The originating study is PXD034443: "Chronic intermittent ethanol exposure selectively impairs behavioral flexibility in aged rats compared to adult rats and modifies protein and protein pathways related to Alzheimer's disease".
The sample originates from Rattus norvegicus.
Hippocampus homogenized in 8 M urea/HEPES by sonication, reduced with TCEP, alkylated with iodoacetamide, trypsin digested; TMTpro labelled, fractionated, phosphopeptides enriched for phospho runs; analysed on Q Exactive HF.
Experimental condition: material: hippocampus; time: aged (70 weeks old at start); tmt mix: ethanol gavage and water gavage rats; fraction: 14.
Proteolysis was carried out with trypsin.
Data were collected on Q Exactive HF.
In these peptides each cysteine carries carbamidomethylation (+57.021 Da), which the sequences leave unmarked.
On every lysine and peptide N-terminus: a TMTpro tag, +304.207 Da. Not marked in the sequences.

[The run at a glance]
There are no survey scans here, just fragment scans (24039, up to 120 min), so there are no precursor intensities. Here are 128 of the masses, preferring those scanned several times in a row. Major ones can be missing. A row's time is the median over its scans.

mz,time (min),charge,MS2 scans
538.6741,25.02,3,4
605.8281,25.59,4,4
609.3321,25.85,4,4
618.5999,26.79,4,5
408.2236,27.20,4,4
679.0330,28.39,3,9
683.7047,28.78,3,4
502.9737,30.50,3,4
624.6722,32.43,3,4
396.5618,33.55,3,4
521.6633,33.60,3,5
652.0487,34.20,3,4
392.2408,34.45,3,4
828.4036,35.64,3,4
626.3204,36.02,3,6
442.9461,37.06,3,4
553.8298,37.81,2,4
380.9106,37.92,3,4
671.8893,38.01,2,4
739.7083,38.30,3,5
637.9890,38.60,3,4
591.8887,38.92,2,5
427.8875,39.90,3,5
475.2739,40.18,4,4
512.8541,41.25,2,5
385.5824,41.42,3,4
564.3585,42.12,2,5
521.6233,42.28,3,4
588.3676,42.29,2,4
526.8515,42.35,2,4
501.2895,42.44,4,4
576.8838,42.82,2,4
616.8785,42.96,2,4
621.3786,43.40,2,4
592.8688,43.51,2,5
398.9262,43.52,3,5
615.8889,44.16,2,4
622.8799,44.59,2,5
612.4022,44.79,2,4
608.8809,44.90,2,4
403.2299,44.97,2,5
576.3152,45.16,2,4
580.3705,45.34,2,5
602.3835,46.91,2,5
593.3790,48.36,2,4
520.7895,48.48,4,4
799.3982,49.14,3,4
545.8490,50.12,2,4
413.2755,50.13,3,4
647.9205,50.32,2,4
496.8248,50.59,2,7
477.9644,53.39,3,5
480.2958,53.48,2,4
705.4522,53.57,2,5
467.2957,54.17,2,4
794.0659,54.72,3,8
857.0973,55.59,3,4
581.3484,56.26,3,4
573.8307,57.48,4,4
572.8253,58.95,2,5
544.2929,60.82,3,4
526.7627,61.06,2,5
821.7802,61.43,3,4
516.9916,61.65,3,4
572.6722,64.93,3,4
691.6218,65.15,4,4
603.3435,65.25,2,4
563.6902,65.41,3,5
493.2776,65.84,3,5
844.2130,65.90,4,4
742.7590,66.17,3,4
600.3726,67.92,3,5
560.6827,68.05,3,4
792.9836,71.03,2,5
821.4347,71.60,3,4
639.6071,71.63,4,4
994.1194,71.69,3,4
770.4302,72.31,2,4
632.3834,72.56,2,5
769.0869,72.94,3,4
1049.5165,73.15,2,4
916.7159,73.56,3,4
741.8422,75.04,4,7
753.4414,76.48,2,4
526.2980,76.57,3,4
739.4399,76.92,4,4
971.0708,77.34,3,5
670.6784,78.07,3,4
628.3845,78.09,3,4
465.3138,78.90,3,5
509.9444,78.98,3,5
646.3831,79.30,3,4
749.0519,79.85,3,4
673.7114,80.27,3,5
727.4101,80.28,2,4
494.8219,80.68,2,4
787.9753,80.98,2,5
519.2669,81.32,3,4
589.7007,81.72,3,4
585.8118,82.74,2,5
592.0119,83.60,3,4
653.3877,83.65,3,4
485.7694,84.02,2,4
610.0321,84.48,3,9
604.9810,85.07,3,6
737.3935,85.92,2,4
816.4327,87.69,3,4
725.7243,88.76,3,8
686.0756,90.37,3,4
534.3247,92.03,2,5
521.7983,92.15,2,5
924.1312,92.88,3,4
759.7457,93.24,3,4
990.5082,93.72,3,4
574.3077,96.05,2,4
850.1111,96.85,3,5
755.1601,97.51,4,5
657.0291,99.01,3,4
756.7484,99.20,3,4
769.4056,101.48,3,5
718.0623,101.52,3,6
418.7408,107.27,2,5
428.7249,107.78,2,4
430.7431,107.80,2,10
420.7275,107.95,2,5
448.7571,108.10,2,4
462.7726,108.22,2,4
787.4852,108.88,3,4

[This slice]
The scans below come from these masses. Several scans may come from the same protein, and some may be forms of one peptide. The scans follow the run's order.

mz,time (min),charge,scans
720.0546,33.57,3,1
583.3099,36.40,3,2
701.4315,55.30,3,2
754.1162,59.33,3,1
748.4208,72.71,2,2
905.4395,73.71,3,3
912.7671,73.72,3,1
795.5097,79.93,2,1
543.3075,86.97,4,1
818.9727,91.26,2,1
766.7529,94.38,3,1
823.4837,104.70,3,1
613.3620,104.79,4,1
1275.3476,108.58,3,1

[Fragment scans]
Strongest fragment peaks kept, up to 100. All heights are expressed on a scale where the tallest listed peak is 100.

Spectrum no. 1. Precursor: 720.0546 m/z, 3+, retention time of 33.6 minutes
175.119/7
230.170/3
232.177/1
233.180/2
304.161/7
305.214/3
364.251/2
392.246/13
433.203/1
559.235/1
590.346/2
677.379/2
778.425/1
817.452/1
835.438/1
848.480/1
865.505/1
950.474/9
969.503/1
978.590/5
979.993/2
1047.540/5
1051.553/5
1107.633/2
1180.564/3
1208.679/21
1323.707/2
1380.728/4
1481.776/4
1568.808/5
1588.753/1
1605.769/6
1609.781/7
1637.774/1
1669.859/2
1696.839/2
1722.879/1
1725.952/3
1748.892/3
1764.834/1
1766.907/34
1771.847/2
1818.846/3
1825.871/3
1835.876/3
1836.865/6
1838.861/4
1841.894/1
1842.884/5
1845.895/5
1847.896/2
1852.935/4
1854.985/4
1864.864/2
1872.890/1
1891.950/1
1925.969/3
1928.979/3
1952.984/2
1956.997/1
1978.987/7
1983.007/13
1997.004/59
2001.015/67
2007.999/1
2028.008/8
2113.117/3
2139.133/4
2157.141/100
Top candidate: SPTSTGDTELKEER
Chance of being right: 99%
From: MAP/microtubule affinity-regulating kinase 4 (Mark4, D4A6T9)
Peak identities: y(1) 175.119, y(2) 304.161, intact tag 305.214, a(1) 364.251, b(1) 392.246, y(3) 433.203, int(PTSTGD) 559.235, b(3) 590.346, b(4) 677.379, b(5) 778.425, y(4)-NH3 848.480, y(4) 865.505, b(7) 950.474, y(5) 978.590, y(6) 1107.633, b(9) 1180.564, y(7) 1208.679, y(8) 1323.707, y(9) 1380.728, y(10) 1481.776, y(11) 1568.808, y(12) 1669.859, b(11) 1725.952, y(13)-H2O 1748.892, y(13) 1766.907, b(12) 1854.985

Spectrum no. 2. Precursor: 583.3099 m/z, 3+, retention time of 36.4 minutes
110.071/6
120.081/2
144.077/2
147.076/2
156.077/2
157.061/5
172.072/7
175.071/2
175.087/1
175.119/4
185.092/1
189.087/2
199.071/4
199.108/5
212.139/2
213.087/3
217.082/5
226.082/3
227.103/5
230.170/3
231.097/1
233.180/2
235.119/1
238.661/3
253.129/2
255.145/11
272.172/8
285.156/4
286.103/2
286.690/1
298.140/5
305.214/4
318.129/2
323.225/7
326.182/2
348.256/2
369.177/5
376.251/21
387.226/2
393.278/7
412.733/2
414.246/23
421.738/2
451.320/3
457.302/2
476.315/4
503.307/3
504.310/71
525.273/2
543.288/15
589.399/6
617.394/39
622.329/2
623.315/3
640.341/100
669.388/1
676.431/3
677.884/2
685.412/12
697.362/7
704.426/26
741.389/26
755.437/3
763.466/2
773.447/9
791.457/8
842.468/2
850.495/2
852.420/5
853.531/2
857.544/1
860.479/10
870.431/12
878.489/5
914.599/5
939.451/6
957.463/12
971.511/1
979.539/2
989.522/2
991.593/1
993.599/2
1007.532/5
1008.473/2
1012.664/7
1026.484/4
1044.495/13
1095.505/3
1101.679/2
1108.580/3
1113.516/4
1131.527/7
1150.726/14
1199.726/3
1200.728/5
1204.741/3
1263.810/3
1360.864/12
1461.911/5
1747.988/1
Top candidate: AQLSSSETPEAAPR
Chance of being right: 99%
From: Pleckstrin homology domain containing O2 (Plekho2, D3Z9K4)
Peak identities: int(SS-CO) 147.076, int(SS-H2O) 157.061, int(SS) 175.071, y(1) 175.119, int(SE-CO) 189.087, int(SE-H2O) 199.071, int(TP) 199.108, int(ET-H2O) 213.087, int(SE) 217.082, int(PE) 227.103, int(ET) 231.097, y(2)-NH3 255.145, y(2) 272.172, int(PEA) 298.140, intact tag 305.214, int(SET) 318.129, y(3)-NH3 326.182, a(1) 348.256, int(PEAA) 369.177, b(1) 376.251, y(4) 414.246, a(2) 476.315, b(2) 504.310, y(5)-H2O 525.273, y(5) 543.288, a(3) 589.399, b(3) 617.394, y(6)-H2O 622.329, y(6)-NH3 623.315, y(6) 640.341, a(4) 676.431, b(4) 704.426, y(7) 741.389, a(5) 763.466, b(5)-H2O 773.447, b(5) 791.457, a(6) 850.495, y(8)-H2O 852.420, b(6)-H2O 860.479, y(8) 870.431, b(6) 878.489, y(9)-H2O 939.451, y(9) 957.463, a(7) 979.539, b(7)-H2O 989.522, b(7) 1007.532, y(10)-H2O 1026.484, y(10) 1044.495, b(8) 1108.580, y(11)-H2O 1113.516, y(11) 1131.527

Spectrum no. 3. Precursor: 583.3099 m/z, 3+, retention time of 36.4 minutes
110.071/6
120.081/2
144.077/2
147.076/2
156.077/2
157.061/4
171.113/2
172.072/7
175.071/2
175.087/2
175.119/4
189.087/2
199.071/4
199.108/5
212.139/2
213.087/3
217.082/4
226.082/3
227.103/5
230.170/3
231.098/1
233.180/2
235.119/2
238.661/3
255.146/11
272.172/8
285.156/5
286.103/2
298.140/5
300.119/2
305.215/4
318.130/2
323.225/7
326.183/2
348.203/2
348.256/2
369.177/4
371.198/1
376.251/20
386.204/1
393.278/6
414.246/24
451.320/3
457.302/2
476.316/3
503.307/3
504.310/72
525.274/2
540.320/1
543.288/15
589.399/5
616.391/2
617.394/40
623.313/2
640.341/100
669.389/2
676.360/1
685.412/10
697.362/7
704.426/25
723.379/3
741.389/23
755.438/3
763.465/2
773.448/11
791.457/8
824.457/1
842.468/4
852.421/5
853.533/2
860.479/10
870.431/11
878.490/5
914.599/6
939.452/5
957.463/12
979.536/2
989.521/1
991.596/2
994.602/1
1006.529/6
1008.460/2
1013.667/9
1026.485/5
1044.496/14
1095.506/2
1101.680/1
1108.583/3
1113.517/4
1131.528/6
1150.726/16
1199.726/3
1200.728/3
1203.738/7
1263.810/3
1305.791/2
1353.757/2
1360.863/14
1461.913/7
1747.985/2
Same precursor as scan 2 and at about the same time. Recurring here: that scan's y(4), y(5), y(6), y(7), y(8), y(9), y(10) and y(11).
Top candidate: AQLSSSETPEAAPR
Chance of being right: 99%
From: Pleckstrin homology domain containing O2 (Plekho2, D3Z9K4)
Peak identities: int(SS-CO) 147.076, int(SS-H2O) 157.061, int(TP-CO) 171.113, int(SS) 175.071, y(1) 175.119, int(SE-CO) 189.087, int(SE-H2O) 199.071, int(TP) 199.108, int(ET-H2O) 213.087, int(SE) 217.082, int(PE) 227.103, int(ET) 231.098, y(2)-NH3 255.146, y(2) 272.172, int(PEA) 298.140, int(SET-H2O) 300.119, intact tag 305.215, int(SET) 318.130, y(3)-NH3 326.183, a(1) 348.256, int(PEAA) 369.177, y(7)++ 371.198, b(1) 376.251, y(4) 414.246, a(2) 476.316, b(2) 504.310, y(5)-H2O 525.274, y(5) 543.288, a(3) 589.399, b(3) 617.394, y(6)-NH3 623.313, y(6) 640.341, b(4) 704.426, y(7)-H2O 723.379, y(7) 741.389, a(5) 763.465, b(5)-H2O 773.448, b(5) 791.457, y(8)-H2O 852.421, b(6)-H2O 860.479, y(8) 870.431, b(6) 878.490, y(9)-H2O 939.452, y(9) 957.463, b(7)-H2O 989.521, y(10)-H2O 1026.485, y(10) 1044.496, b(8) 1108.583, y(11)-H2O 1113.517, y(11) 1131.528

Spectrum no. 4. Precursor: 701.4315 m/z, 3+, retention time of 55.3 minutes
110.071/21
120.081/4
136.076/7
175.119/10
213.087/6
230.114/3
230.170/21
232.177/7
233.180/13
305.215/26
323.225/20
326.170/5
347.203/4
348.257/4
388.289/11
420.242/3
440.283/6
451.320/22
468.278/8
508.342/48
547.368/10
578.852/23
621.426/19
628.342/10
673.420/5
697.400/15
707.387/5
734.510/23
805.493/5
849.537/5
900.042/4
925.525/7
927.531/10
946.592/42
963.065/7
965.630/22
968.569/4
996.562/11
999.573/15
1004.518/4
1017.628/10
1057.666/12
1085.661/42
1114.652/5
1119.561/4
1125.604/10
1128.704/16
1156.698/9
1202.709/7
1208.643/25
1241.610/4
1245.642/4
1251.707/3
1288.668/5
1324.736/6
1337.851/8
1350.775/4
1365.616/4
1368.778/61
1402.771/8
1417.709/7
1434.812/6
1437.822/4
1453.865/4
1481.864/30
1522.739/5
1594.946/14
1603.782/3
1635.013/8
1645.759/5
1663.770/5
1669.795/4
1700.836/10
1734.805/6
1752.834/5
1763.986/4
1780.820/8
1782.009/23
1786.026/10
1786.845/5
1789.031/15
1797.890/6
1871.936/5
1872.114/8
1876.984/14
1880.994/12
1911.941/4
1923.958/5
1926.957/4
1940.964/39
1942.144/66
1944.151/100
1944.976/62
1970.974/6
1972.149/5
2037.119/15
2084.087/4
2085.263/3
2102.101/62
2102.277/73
Top candidate: YKGQAPDLIGK
Chance of being right: 99%
From: HECT and RLD domain containing E3 ubiquitin protein ligase family member 1 (Herc1, A0A0G2JTT6)
Peak identities: immonium Y 136.076, intact tag 305.215, int(PDL) 326.170, a(1) 440.283, y(1) 451.320, b(1) 468.278, y(2) 508.342, b(5)++ 578.852, y(3) 621.426, y(4) 734.510, y(5) 849.537, y(6) 946.592, y(7) 1017.628, a(4) 1057.666, b(4) 1085.661, a(5) 1128.704, b(5) 1156.698, y(9) 1202.709, b(7)-H2O 1350.775, b(7) 1368.778, a(8) 1453.865, b(8) 1481.864, b(9) 1594.946, y(10) 1635.013, prec 2102.277

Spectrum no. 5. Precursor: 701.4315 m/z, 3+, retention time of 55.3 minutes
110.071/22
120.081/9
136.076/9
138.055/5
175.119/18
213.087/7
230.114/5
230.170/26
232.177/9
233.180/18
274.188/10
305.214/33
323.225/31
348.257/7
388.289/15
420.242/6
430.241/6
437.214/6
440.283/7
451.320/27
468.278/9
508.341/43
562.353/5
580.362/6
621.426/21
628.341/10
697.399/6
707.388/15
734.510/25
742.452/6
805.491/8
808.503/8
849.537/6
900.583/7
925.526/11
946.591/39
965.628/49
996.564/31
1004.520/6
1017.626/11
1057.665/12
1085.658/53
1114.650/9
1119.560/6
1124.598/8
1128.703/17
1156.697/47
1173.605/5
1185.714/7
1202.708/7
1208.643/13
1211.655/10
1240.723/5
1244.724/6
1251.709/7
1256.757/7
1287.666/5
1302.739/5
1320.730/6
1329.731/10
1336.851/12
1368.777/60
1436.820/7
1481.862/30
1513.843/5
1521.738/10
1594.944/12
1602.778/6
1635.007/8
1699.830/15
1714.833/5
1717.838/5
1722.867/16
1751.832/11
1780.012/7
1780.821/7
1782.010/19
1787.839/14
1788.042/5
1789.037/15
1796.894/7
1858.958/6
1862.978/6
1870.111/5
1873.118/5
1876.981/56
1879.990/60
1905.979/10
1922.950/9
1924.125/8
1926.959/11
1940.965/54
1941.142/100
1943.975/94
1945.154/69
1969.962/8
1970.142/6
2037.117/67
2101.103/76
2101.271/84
Same precursor as scan 4 and at about the same time. Shared peaks include that scan's y(2), y(3), y(4), y(5), y(6), y(7), y(9) and y(10).
Top candidate: YKGQAPDLIGK
Chance of being right: 99%
From: HECT and RLD domain containing E3 ubiquitin protein ligase family member 1 (Herc1, A0A0G2JTT6)
Peak identities: immonium Y 136.076, intact tag 305.214, a(1) 440.283, y(1) 451.320, b(1) 468.278, y(2) 508.341, y(3) 621.426, y(4) 734.510, y(5) 849.537, b(2) 900.583, y(6) 946.591, y(7) 1017.626, a(4) 1057.665, b(4) 1085.658, a(5) 1128.703, b(5) 1156.697, y(9) 1202.708, b(7) 1368.777, b(8) 1481.862, b(9) 1594.944, y(10) 1635.007

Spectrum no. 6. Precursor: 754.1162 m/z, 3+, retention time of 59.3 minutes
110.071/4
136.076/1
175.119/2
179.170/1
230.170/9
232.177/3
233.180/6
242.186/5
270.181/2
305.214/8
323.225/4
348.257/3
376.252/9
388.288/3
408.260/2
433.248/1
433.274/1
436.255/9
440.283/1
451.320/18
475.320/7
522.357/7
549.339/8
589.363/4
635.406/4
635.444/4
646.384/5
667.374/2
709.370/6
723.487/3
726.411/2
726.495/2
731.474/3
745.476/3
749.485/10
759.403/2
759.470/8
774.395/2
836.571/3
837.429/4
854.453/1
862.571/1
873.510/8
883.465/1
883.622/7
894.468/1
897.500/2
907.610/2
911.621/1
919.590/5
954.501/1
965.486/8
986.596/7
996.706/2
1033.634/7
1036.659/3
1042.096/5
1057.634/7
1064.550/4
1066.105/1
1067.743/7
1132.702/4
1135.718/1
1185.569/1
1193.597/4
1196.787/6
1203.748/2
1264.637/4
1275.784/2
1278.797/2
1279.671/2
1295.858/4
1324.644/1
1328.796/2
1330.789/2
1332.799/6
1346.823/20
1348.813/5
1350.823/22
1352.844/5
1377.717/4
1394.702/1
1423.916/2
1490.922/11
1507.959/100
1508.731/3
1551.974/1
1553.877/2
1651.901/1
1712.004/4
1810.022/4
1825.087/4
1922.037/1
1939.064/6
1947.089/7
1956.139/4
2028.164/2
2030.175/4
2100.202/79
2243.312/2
Top candidate: MICQQVEAIKK
Chance of being right: 99%
From: E3 SUMO-protein ligase RanBP2 (Ranbp2, A0A8I5YC36)
Peak identities: intact tag 305.214, a(1) 408.260, b(1) 436.255, y(1) 451.320, b(2) 549.339, b(3) 709.370, b(4) 837.429, y(2) 883.622, b(5) 965.486, y(3) 996.706, b(6) 1064.550, y(4) 1067.743, b(7) 1193.597, y(5) 1196.787, b(8) 1264.637, y(6) 1295.858, b(9) 1377.717, y(7) 1423.916, y(8) 1551.974, y(9) 1712.004, b(10) 1810.022, y(10) 1825.087

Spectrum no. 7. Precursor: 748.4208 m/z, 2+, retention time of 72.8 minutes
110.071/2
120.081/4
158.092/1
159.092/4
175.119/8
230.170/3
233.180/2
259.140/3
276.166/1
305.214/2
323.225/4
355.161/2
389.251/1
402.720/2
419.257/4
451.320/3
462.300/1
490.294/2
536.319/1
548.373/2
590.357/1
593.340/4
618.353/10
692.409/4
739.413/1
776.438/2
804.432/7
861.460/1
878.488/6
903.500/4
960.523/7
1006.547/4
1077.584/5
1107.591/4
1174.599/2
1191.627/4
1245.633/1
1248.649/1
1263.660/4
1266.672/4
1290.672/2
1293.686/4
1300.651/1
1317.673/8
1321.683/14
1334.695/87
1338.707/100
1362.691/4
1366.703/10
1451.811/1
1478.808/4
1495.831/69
Top candidate: NAQWVGFITR
Chance of being right: 99%
From: Acid ceramidase (Asah1, Q6P7S1)
Peak identities: immonium F 120.081, y(1)-NH3 158.092, immonium W 159.092, y(1) 175.119, y(2)-NH3 259.140, y(2) 276.166, intact tag 305.214, y(3) 389.251, b(1) 419.257, a(2) 462.300, b(2) 490.294, y(4) 536.319, a(3) 590.357, y(5) 593.340, b(3) 618.353, y(6) 692.409, prec-H2O++ 739.413, a(4) 776.438, b(4) 804.432, y(7)-NH3 861.460, y(7) 878.488, b(5) 903.500, b(6) 960.523, y(8) 1006.547, y(9) 1077.584, b(7) 1107.591, prec 1495.831

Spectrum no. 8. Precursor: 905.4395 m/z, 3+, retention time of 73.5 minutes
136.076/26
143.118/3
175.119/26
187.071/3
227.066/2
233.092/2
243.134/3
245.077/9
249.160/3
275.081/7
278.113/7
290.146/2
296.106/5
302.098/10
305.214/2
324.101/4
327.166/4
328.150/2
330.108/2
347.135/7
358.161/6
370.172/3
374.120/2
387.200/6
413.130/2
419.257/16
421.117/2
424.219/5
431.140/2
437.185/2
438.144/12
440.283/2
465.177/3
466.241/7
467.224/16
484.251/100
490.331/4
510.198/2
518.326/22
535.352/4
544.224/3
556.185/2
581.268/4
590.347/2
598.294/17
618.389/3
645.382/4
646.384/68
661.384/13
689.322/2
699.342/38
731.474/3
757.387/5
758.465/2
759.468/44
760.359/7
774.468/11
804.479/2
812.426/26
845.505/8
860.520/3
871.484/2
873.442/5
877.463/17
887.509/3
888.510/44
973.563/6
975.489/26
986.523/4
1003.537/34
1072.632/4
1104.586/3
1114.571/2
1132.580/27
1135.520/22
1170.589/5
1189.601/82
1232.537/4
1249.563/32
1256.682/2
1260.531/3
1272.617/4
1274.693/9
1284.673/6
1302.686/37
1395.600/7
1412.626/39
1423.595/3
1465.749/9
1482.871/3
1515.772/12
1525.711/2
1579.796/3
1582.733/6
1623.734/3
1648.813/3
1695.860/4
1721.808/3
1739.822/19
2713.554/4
Top candidate: NVQLEDEGIYNCYITNPPDR
Chance of being right: 99%
From: Sodium channel regulatory subunit beta-2 (Scn2b, P54900)
Peak identities: immonium Y 136.076, y(1) 175.119, int(EG) 187.071, int(ED-H2O) 227.066, int(LE) 243.134, int(ED) 245.077, int(NC) 275.081, int(YN) 278.113, y(2) 290.146, int(CY-CO) 296.106, int(DEG) 302.098, intact tag 305.214, int(CY) 324.101, int(LED) 358.161, y(3)-NH3 370.172, int(EDE) 374.120, y(3) 387.200, b(1) 419.257, int(EDEG) 431.140, int(CYI) 437.185, int(YNC) 438.144, y(4)-H2O 466.241, y(4)-NH3 467.224, y(4) 484.251, a(2) 490.331, b(2) 518.326, y(5)-NH3 581.268, y(5) 598.294, a(3) 618.389, b(3) 646.384, y(6) 699.342, a(4) 731.474, b(4) 759.468, y(7) 812.426, a(5) 860.520, b(5)-NH3 871.484, b(5) 888.510, y(8) 975.489, b(6) 1003.537, a(7) 1104.586, b(7)-H2O 1114.571, b(7) 1132.580, y(9) 1135.520, b(8) 1189.601, y(10)-NH3 1232.537, y(10) 1249.563, a(9) 1274.693, b(9)-H2O 1284.673, b(9) 1302.686, y(11)-NH3 1395.600, y(11) 1412.626, b(10) 1465.749, y(12) 1525.711, b(11) 1579.796, y(13) 1582.733, b(12)-H2O 1721.808, b(12) 1739.822

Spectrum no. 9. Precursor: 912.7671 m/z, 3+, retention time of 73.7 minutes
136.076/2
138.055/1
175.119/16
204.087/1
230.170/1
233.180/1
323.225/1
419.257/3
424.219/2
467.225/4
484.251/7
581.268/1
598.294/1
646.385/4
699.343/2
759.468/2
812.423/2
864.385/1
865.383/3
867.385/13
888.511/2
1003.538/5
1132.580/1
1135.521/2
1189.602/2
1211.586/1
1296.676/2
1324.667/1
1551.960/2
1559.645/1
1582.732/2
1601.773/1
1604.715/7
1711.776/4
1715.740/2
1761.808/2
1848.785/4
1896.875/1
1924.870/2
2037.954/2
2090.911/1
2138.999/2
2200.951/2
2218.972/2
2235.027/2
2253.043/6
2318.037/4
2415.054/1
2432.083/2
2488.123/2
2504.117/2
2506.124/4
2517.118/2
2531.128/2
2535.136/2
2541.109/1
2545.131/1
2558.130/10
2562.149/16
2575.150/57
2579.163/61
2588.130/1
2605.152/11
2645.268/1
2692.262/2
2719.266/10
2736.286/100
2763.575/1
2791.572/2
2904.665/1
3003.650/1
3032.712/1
Against scan 8, this peptide measures about 21.98 Da heavier. Shared peaks include scan 8's b(6), y(1), y(4), y(5), y(6), y(7), y(9) and y(13). Shifted by that mass: scan 8's b(8) to 1211.586, b(9) to 1324.667, b(11) to 1601.773, b(12) to 1761.808.
Top candidate: NVQLEDEGIYNCYITNPPDR with a sodium ion in place of a proton (+21.982 Da); the site is not settled
Chance of being right: 90%
From: Sodium channel regulatory subunit beta-2 (Scn2b, P54900)
Peak identities: immonium Y 136.076, y(1) 175.119, b(1) 419.257, y(4)-NH3 467.225, y(4) 484.251, y(5)-NH3 581.268, y(5) 598.294, b(3) 646.385, y(6) 699.343, b(4) 759.468, y(7) 812.423, y(14)++ 867.385, b(5) 888.511, b(6) 1003.538, y(9) 1135.521, b(8) 1211.586, a(9) 1296.676, b(9) 1324.667, y(13) 1582.732, b(11) 1601.773, y(14)-H2O 1715.740, b(12) 1761.808, y(15) 1848.785, a(13) 1896.875, b(13) 1924.870, b(14) 2037.954, y(17) 2090.911, b(15) 2138.999, y(18)-H2O 2200.951, y(18) 2218.972, b(16)-H2O 2235.027, b(16) 2253.043, y(19) 2318.037, b(19)-NH3 2545.131, prec 2736.286

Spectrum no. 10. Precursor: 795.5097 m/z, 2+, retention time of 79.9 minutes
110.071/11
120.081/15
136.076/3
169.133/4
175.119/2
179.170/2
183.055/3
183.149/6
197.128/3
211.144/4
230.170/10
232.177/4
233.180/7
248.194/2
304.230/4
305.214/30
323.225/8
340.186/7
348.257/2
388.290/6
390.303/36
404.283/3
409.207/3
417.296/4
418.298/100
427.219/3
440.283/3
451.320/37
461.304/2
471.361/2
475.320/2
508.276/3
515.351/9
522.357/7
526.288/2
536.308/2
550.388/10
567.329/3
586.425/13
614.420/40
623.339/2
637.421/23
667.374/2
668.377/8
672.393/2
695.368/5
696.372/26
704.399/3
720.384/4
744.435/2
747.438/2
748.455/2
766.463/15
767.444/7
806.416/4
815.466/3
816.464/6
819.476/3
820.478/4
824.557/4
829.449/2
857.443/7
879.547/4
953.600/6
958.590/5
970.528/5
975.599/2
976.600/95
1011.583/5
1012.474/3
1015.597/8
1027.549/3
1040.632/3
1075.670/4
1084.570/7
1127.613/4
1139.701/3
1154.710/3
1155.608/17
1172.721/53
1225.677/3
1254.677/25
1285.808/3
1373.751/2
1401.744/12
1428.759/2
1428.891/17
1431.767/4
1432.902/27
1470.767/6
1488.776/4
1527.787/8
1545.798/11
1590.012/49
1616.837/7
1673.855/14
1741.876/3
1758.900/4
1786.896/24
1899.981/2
Top candidate: LPVPLESVK
Chance of being right: 99%
From: E3 SUMO-protein ligase RanBP2 (Ranbp2, A0A8I5YC36)
Peak identities: int(PV-CO) 169.133, int(PL-CO) 183.149, int(PV) 197.128, int(PL) 211.144, intact tag 305.214, int(PLE) 340.186, a(1) 390.303, b(1) 418.298, int(PLES) 427.219, y(1) 451.320, b(2) 515.351, int(PLESV) 526.288, int(PVPLE) 536.308, y(2) 550.388, a(3) 586.425, b(3) 614.420, int(PVPLES) 623.339, y(3) 637.421, y(4)-H2O 748.455, y(4) 766.463, b(5) 824.557, y(5) 879.547, b(6) 953.600, y(6)-H2O 958.590, y(6) 976.600, b(7) 1040.632, y(7) 1075.670, b(8) 1139.701, y(8)-H2O 1154.710, y(8) 1172.721, prec 1590.012

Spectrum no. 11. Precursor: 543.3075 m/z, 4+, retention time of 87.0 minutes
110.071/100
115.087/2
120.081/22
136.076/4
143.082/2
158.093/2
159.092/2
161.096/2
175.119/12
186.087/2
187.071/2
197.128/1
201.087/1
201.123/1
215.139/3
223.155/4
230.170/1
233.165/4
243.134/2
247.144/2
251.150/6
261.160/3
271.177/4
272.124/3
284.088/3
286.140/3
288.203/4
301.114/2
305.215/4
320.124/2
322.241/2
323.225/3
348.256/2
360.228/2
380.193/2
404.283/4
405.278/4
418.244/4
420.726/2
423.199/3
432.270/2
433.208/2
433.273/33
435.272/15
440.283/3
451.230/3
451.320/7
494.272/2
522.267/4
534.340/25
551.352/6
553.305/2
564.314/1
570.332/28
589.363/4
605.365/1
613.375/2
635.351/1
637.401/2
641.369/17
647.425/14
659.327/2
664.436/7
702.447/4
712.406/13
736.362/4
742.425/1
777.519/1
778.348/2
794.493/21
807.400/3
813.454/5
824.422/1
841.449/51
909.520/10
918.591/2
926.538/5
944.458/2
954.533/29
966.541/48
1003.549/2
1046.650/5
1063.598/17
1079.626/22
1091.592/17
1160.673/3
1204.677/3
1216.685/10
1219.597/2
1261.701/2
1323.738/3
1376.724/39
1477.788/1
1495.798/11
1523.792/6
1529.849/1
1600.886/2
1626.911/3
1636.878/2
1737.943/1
Top candidate: QHAAELHLGDFLVFLR
Chance of being right: 99%
From: HECT and RLD domain containing E3 ubiquitin protein ligase family member 1 (Herc1, A0A0G2JTT6)
Peak identities: immonium H 110.071, int(AA-CO) 115.087, immonium F 120.081, int(AA) 143.082, y(1)-NH3 158.093, y(1) 175.119, int(AE) 201.087, int(EL-CO) 215.139, int(LH-CO) 223.155, int(FL-CO) 233.165, int(EL) 243.134, int(VF) 247.144, int(LH) 251.150, int(FL) 261.160, y(2)-NH3 271.177, int(AAE) 272.124, int(LGD) 286.140, y(2) 288.203, intact tag 305.215, int(GDF) 320.124, int(FLV) 360.228, int(ELH) 380.193, a(1) 405.278, y(3)-NH3 418.244, int(HLGD) 423.199, int(LGDF) 433.208, b(1) 433.273, y(3) 435.272, int(AELH) 451.230, y(4) 534.340, b(2)-NH3 553.305, b(2) 570.332, a(3) 613.375, b(3) 641.369, y(5) 647.425, b(4) 712.406, y(6) 794.493, a(5) 813.454, b(5)-NH3 824.422, b(5) 841.449, y(7) 909.520, a(6) 926.538, b(6) 954.533, y(8) 966.541, a(7) 1063.598, y(9) 1079.626, b(7) 1091.592, b(8) 1204.677, y(10) 1216.685, b(9) 1261.701, b(10) 1376.724, a(11) 1495.798, b(11) 1523.792, y(13) 1529.849, y(14) 1600.886, b(12) 1636.878, y(15) 1737.943

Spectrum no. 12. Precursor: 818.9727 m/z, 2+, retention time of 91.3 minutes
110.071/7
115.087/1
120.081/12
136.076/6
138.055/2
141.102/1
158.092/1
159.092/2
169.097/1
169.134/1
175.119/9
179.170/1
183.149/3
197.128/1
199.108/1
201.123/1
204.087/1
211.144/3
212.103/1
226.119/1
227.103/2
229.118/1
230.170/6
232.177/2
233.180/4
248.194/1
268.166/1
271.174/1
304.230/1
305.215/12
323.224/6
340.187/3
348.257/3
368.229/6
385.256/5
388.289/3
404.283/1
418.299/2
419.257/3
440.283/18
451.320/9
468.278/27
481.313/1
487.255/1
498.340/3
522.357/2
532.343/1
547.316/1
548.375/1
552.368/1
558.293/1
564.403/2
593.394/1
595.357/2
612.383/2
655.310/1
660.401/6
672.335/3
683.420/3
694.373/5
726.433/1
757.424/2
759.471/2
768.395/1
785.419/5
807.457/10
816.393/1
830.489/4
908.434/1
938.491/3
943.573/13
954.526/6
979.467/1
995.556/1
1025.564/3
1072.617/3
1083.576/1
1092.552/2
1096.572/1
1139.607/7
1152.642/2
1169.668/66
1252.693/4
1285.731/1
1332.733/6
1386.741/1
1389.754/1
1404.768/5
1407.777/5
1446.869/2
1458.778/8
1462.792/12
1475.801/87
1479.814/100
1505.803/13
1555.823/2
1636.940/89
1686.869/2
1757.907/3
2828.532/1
Top candidate: YPELFANLPIR
Chance of being right: 99%
From: Peroxisomal ATPase PEX1 (Pex1, D3ZZB2)
Peak identities: immonium F 120.081, immonium Y 136.076, y(1)-NH3 158.092, y(1) 175.119, y(2)-NH3 271.174, intact tag 305.215, int(PEL) 340.187, y(3)-NH3 368.229, y(3) 385.256, a(1) 440.283, b(1) 468.278, y(4)-NH3 481.313, int(PELF) 487.255, y(4) 498.340, b(2)-H2O 547.316, int(PELFA) 558.293, y(5)-NH3 595.357, y(5) 612.383, int(PELFAN) 672.335, y(6) 683.420, b(3) 694.373, b(4) 807.457, y(7) 830.489, y(8) 943.573, b(5) 954.526, b(6) 1025.564, y(9) 1072.617, b(7) 1139.607, y(10)-NH3 1152.642, y(10) 1169.668, b(8) 1252.693, prec 1636.940

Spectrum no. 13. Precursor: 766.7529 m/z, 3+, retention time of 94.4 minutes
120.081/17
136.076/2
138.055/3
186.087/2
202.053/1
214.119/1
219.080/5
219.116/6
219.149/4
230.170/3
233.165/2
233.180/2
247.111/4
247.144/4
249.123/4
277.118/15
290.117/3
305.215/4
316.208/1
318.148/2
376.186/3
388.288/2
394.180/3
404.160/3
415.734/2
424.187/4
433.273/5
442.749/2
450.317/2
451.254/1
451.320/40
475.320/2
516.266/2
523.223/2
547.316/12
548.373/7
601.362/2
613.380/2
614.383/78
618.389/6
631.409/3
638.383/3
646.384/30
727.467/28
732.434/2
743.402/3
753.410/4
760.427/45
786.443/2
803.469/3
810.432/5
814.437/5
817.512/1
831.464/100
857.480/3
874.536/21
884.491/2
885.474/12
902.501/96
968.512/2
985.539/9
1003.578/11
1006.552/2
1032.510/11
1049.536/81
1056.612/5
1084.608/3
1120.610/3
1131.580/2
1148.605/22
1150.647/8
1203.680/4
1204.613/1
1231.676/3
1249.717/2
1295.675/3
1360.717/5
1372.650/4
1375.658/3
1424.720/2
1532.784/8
Top candidate: QNVNAAM[+15.9949]VFEFLYK
Chance of being right: 99%
From: AP-2 complex subunit mu (Ap2m1, P84092)
Peak identities: immonium F 120.081, immonium Y 136.076, int(NA) 186.087, int(NV) 214.119, int(AM[+15.9949]) 219.080, int(M[+15.9949]V-CO) 219.116, int(VF-CO) 219.149, int(M[+15.9949]V) 247.111, int(VF) 247.144, int(FE-CO) 249.123, int(FE) 277.118, int(AAM[+15.9949]) 290.117, intact tag 305.215, int(AM[+15.9949]V) 318.148, int(VFE) 376.186, int(M[+15.9949]VF) 394.180, int(NAAM[+15.9949]) 404.160, int(FEF) 424.187, b(1) 433.273, y(1) 451.320, int(M[+15.9949]VFE) 523.223, b(2) 547.316, y(2) 614.383, a(3) 618.389, b(3) 646.384, y(3) 727.467, a(4) 732.434, b(4)-NH3 743.402, b(4) 760.427, a(5) 803.469, b(5)-NH3 814.437, b(5) 831.464, y(4) 874.536, b(6)-H2O 884.491, b(6)-NH3 885.474, b(6) 902.501, b(7)-CH4SO 985.539, y(5) 1003.578, b(7)-NH3 1032.510, b(7) 1049.536, b(8)-CH4SO 1084.608, a(8) 1120.610, b(8)-NH3 1131.580, b(8) 1148.605, y(6) 1150.647, b(9)-CH4SO 1231.676, y(7) 1249.717, b(9) 1295.675, b(10)-CH4SO 1360.717, b(10) 1424.720

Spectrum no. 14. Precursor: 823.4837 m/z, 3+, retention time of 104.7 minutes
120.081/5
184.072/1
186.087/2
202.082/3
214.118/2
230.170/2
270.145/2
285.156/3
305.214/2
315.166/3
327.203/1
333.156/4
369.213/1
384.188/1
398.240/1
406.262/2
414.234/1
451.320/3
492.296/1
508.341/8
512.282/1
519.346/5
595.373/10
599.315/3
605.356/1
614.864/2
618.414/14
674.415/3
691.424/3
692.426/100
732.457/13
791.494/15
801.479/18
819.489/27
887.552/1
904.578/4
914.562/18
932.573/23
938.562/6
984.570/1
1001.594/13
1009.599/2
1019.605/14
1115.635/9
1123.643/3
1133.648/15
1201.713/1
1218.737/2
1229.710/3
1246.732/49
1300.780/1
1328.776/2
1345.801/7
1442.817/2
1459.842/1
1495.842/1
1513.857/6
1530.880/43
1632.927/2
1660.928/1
Top candidate: TLVNSISNLVNAFVPSGK
Chance of being right: 99%
From: Acid ceramidase (Asah1, Q6P7S1)
Peak identities: immonium F 120.081, int(NS-H2O) 184.072, int(NA) 186.087, int(NS) 202.082, int(VN) 214.118, int(VNA) 285.156, intact tag 305.214, int(NSI) 315.166, int(LVN) 327.203, int(NAF) 333.156, int(LVNA) 398.240, b(1) 406.262, int(LVNS) 414.234, y(1) 451.320, y(2) 508.341, b(2) 519.346, y(3) 595.373, b(3) 618.414, y(4)-H2O 674.415, y(4) 692.426, b(4) 732.457, y(5) 791.494, b(5)-H2O 801.479, b(5) 819.489, a(6) 904.578, b(6)-H2O 914.562, b(6) 932.573, y(6) 938.562, b(7)-H2O 1001.594, y(7) 1009.599, b(7) 1019.605, b(8)-H2O 1115.635, y(8) 1123.643, b(8) 1133.648, a(9) 1218.737, b(9)-NH3 1229.710, b(9) 1246.732, b(10)-NH3 1328.776, b(10) 1345.801, b(11)-NH3 1442.817, b(11) 1459.842, b(12)-NH3 1513.857, b(12) 1530.880, y(13)-NH3 1632.927, b(13)-NH3 1660.928

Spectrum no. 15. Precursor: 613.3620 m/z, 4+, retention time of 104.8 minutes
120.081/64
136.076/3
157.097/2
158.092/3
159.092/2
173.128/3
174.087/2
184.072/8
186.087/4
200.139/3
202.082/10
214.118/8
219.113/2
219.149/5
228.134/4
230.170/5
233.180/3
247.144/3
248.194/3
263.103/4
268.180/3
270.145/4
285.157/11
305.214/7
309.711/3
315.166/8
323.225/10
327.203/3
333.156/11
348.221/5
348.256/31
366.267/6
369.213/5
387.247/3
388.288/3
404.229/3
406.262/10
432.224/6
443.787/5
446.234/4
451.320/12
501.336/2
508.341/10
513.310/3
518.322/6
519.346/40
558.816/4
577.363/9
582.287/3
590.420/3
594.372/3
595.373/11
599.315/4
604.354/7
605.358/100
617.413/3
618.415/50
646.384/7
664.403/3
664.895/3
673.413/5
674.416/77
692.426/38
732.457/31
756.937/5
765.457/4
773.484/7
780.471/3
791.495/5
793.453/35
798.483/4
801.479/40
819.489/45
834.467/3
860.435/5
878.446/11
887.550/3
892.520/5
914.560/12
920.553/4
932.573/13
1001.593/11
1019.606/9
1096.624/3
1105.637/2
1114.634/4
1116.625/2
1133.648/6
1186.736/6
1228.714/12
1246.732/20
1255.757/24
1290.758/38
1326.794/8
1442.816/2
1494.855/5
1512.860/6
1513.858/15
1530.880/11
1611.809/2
Top candidate: no confident match

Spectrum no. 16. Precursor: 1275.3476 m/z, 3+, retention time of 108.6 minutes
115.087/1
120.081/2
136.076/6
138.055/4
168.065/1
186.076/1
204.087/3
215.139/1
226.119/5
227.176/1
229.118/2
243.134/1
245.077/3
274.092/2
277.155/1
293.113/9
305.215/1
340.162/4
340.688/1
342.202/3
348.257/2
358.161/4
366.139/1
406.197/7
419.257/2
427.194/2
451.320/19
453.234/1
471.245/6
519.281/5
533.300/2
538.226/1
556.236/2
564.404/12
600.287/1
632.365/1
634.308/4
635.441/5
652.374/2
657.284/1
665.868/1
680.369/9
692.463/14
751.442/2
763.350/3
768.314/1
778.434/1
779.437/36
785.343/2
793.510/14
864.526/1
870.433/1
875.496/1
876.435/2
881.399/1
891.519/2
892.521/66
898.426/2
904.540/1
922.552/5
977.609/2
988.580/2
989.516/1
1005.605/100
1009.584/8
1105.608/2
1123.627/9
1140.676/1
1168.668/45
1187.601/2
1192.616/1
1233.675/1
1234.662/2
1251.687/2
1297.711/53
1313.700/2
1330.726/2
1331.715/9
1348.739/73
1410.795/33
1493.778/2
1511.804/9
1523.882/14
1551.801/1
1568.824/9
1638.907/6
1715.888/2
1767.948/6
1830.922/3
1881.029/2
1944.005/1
Top candidate: NNFVLIYELLDEILDFGYPQNSETGALK
Chance of being right: 99%
From: AP-2 complex subunit mu (Ap2m1, P84092)
Peak identities: immonium F 120.081, immonium Y 136.076, int(EL-CO) 215.139, int(PQ) 226.119, int(LI) 227.176, int(LD) 229.118, int(EL) 243.134, int(DE) 245.077, int(IY) 277.155, int(YE) 293.113, intact tag 305.215, int(PQN) 340.162, int(LLD) 342.202, int(LDE) 358.161, int(IYE) 406.197, b(1) 419.257, int(PQNS) 427.194, y(1) 451.320, int(ELLD) 471.245, int(LIYE) 519.281, b(2) 533.300, int(PQNSE) 556.236, y(2) 564.404, y(3) 635.441, a(3) 652.374, int(PQNSET) 657.284, y(10)-H2O++ 665.868, b(3) 680.369, y(4) 692.463, a(4) 751.442, b(4) 779.437, y(5) 793.510, a(5) 864.526, b(5)-NH3 875.496, b(5) 892.521, y(6)-H2O 904.540, y(6) 922.552, a(6) 977.609, b(6)-NH3 988.580, b(6) 1005.605, y(7) 1009.584, y(8)-H2O 1105.608, y(8) 1123.627, a(7) 1140.676, b(7) 1168.668, y(9)-H2O 1233.675, y(9)-NH3 1234.662, y(9) 1251.687, b(8) 1297.711, y(10)-H2O 1330.726, y(10)-NH3 1331.715, y(10) 1348.739, b(9) 1410.795, y(11) 1511.804, b(10) 1523.882, y(12)-NH3 1551.801, y(12) 1568.824, b(11) 1638.907, y(13) 1715.888, b(12) 1767.948, y(14) 1830.922, b(13) 1881.029, y(15) 1944.005

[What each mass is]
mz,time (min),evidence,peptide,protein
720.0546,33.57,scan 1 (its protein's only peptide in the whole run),SPTSTGDTELKEER,Mark4 (rests on one peptide)
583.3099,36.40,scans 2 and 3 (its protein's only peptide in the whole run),AQLSSSETPEAAPR,Plekho2 (rests on one peptide)
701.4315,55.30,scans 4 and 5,YKGQAPDLIGK,Herc1
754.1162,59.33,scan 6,MICQQVEAIKK,Ranbp2
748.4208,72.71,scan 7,NAQWVGFITR,Asah1
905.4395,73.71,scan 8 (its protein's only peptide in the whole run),NVQLEDEGIYNCYITNPPDR,Scn2b (rests on one peptide)
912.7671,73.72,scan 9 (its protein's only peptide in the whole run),NVQLEDEGIYNCYITNPPDR + a sodium ion in place of a proton (+21.982 Da) (site open),Scn2b (rests on one peptide)
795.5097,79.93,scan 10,LPVPLESVK,Ranbp2
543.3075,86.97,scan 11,QHAAELHLGDFLVFLR,Herc1
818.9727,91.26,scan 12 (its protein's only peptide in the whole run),YPELFANLPIR,Pex1 (rests on one peptide)
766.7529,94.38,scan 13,QNVNAAM[+15.9949]VFEFLYK,Ap2m1
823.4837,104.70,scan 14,TLVNSISNLVNAFVPSGK,Asah1
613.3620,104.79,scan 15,not assigned,-
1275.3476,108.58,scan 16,NNFVLIYELLDEILDFGYPQNSETGALK,Ap2m1

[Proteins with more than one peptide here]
- Scans 4, 5 and 11: 2 peptides of HECT and RLD domain containing E3 ubiquitin protein ligase family member 1 (Herc1, A0A0G2JTT6). These scans cover residues 1895-1910 and 3049-3059 of its 4869 residues.
- Scans 6 and 10: 2 peptides of E3 SUMO-protein ligase RanBP2 (Ranbp2, A0A8I5YC36). These scans cover residues 735-743 and 813-823 of its 3114 residues.
- Scans 7 and 14: 2 peptides of Acid ceramidase (Asah1, Q6P7S1). These scans cover residues 74-91 and 244-253 of its 394 residues.
- Scans 13 and 16: 2 peptides of AP-2 complex subunit mu (Ap2m1, P84092). These scans cover residues 71-84 and 103-130 of its 435 residues.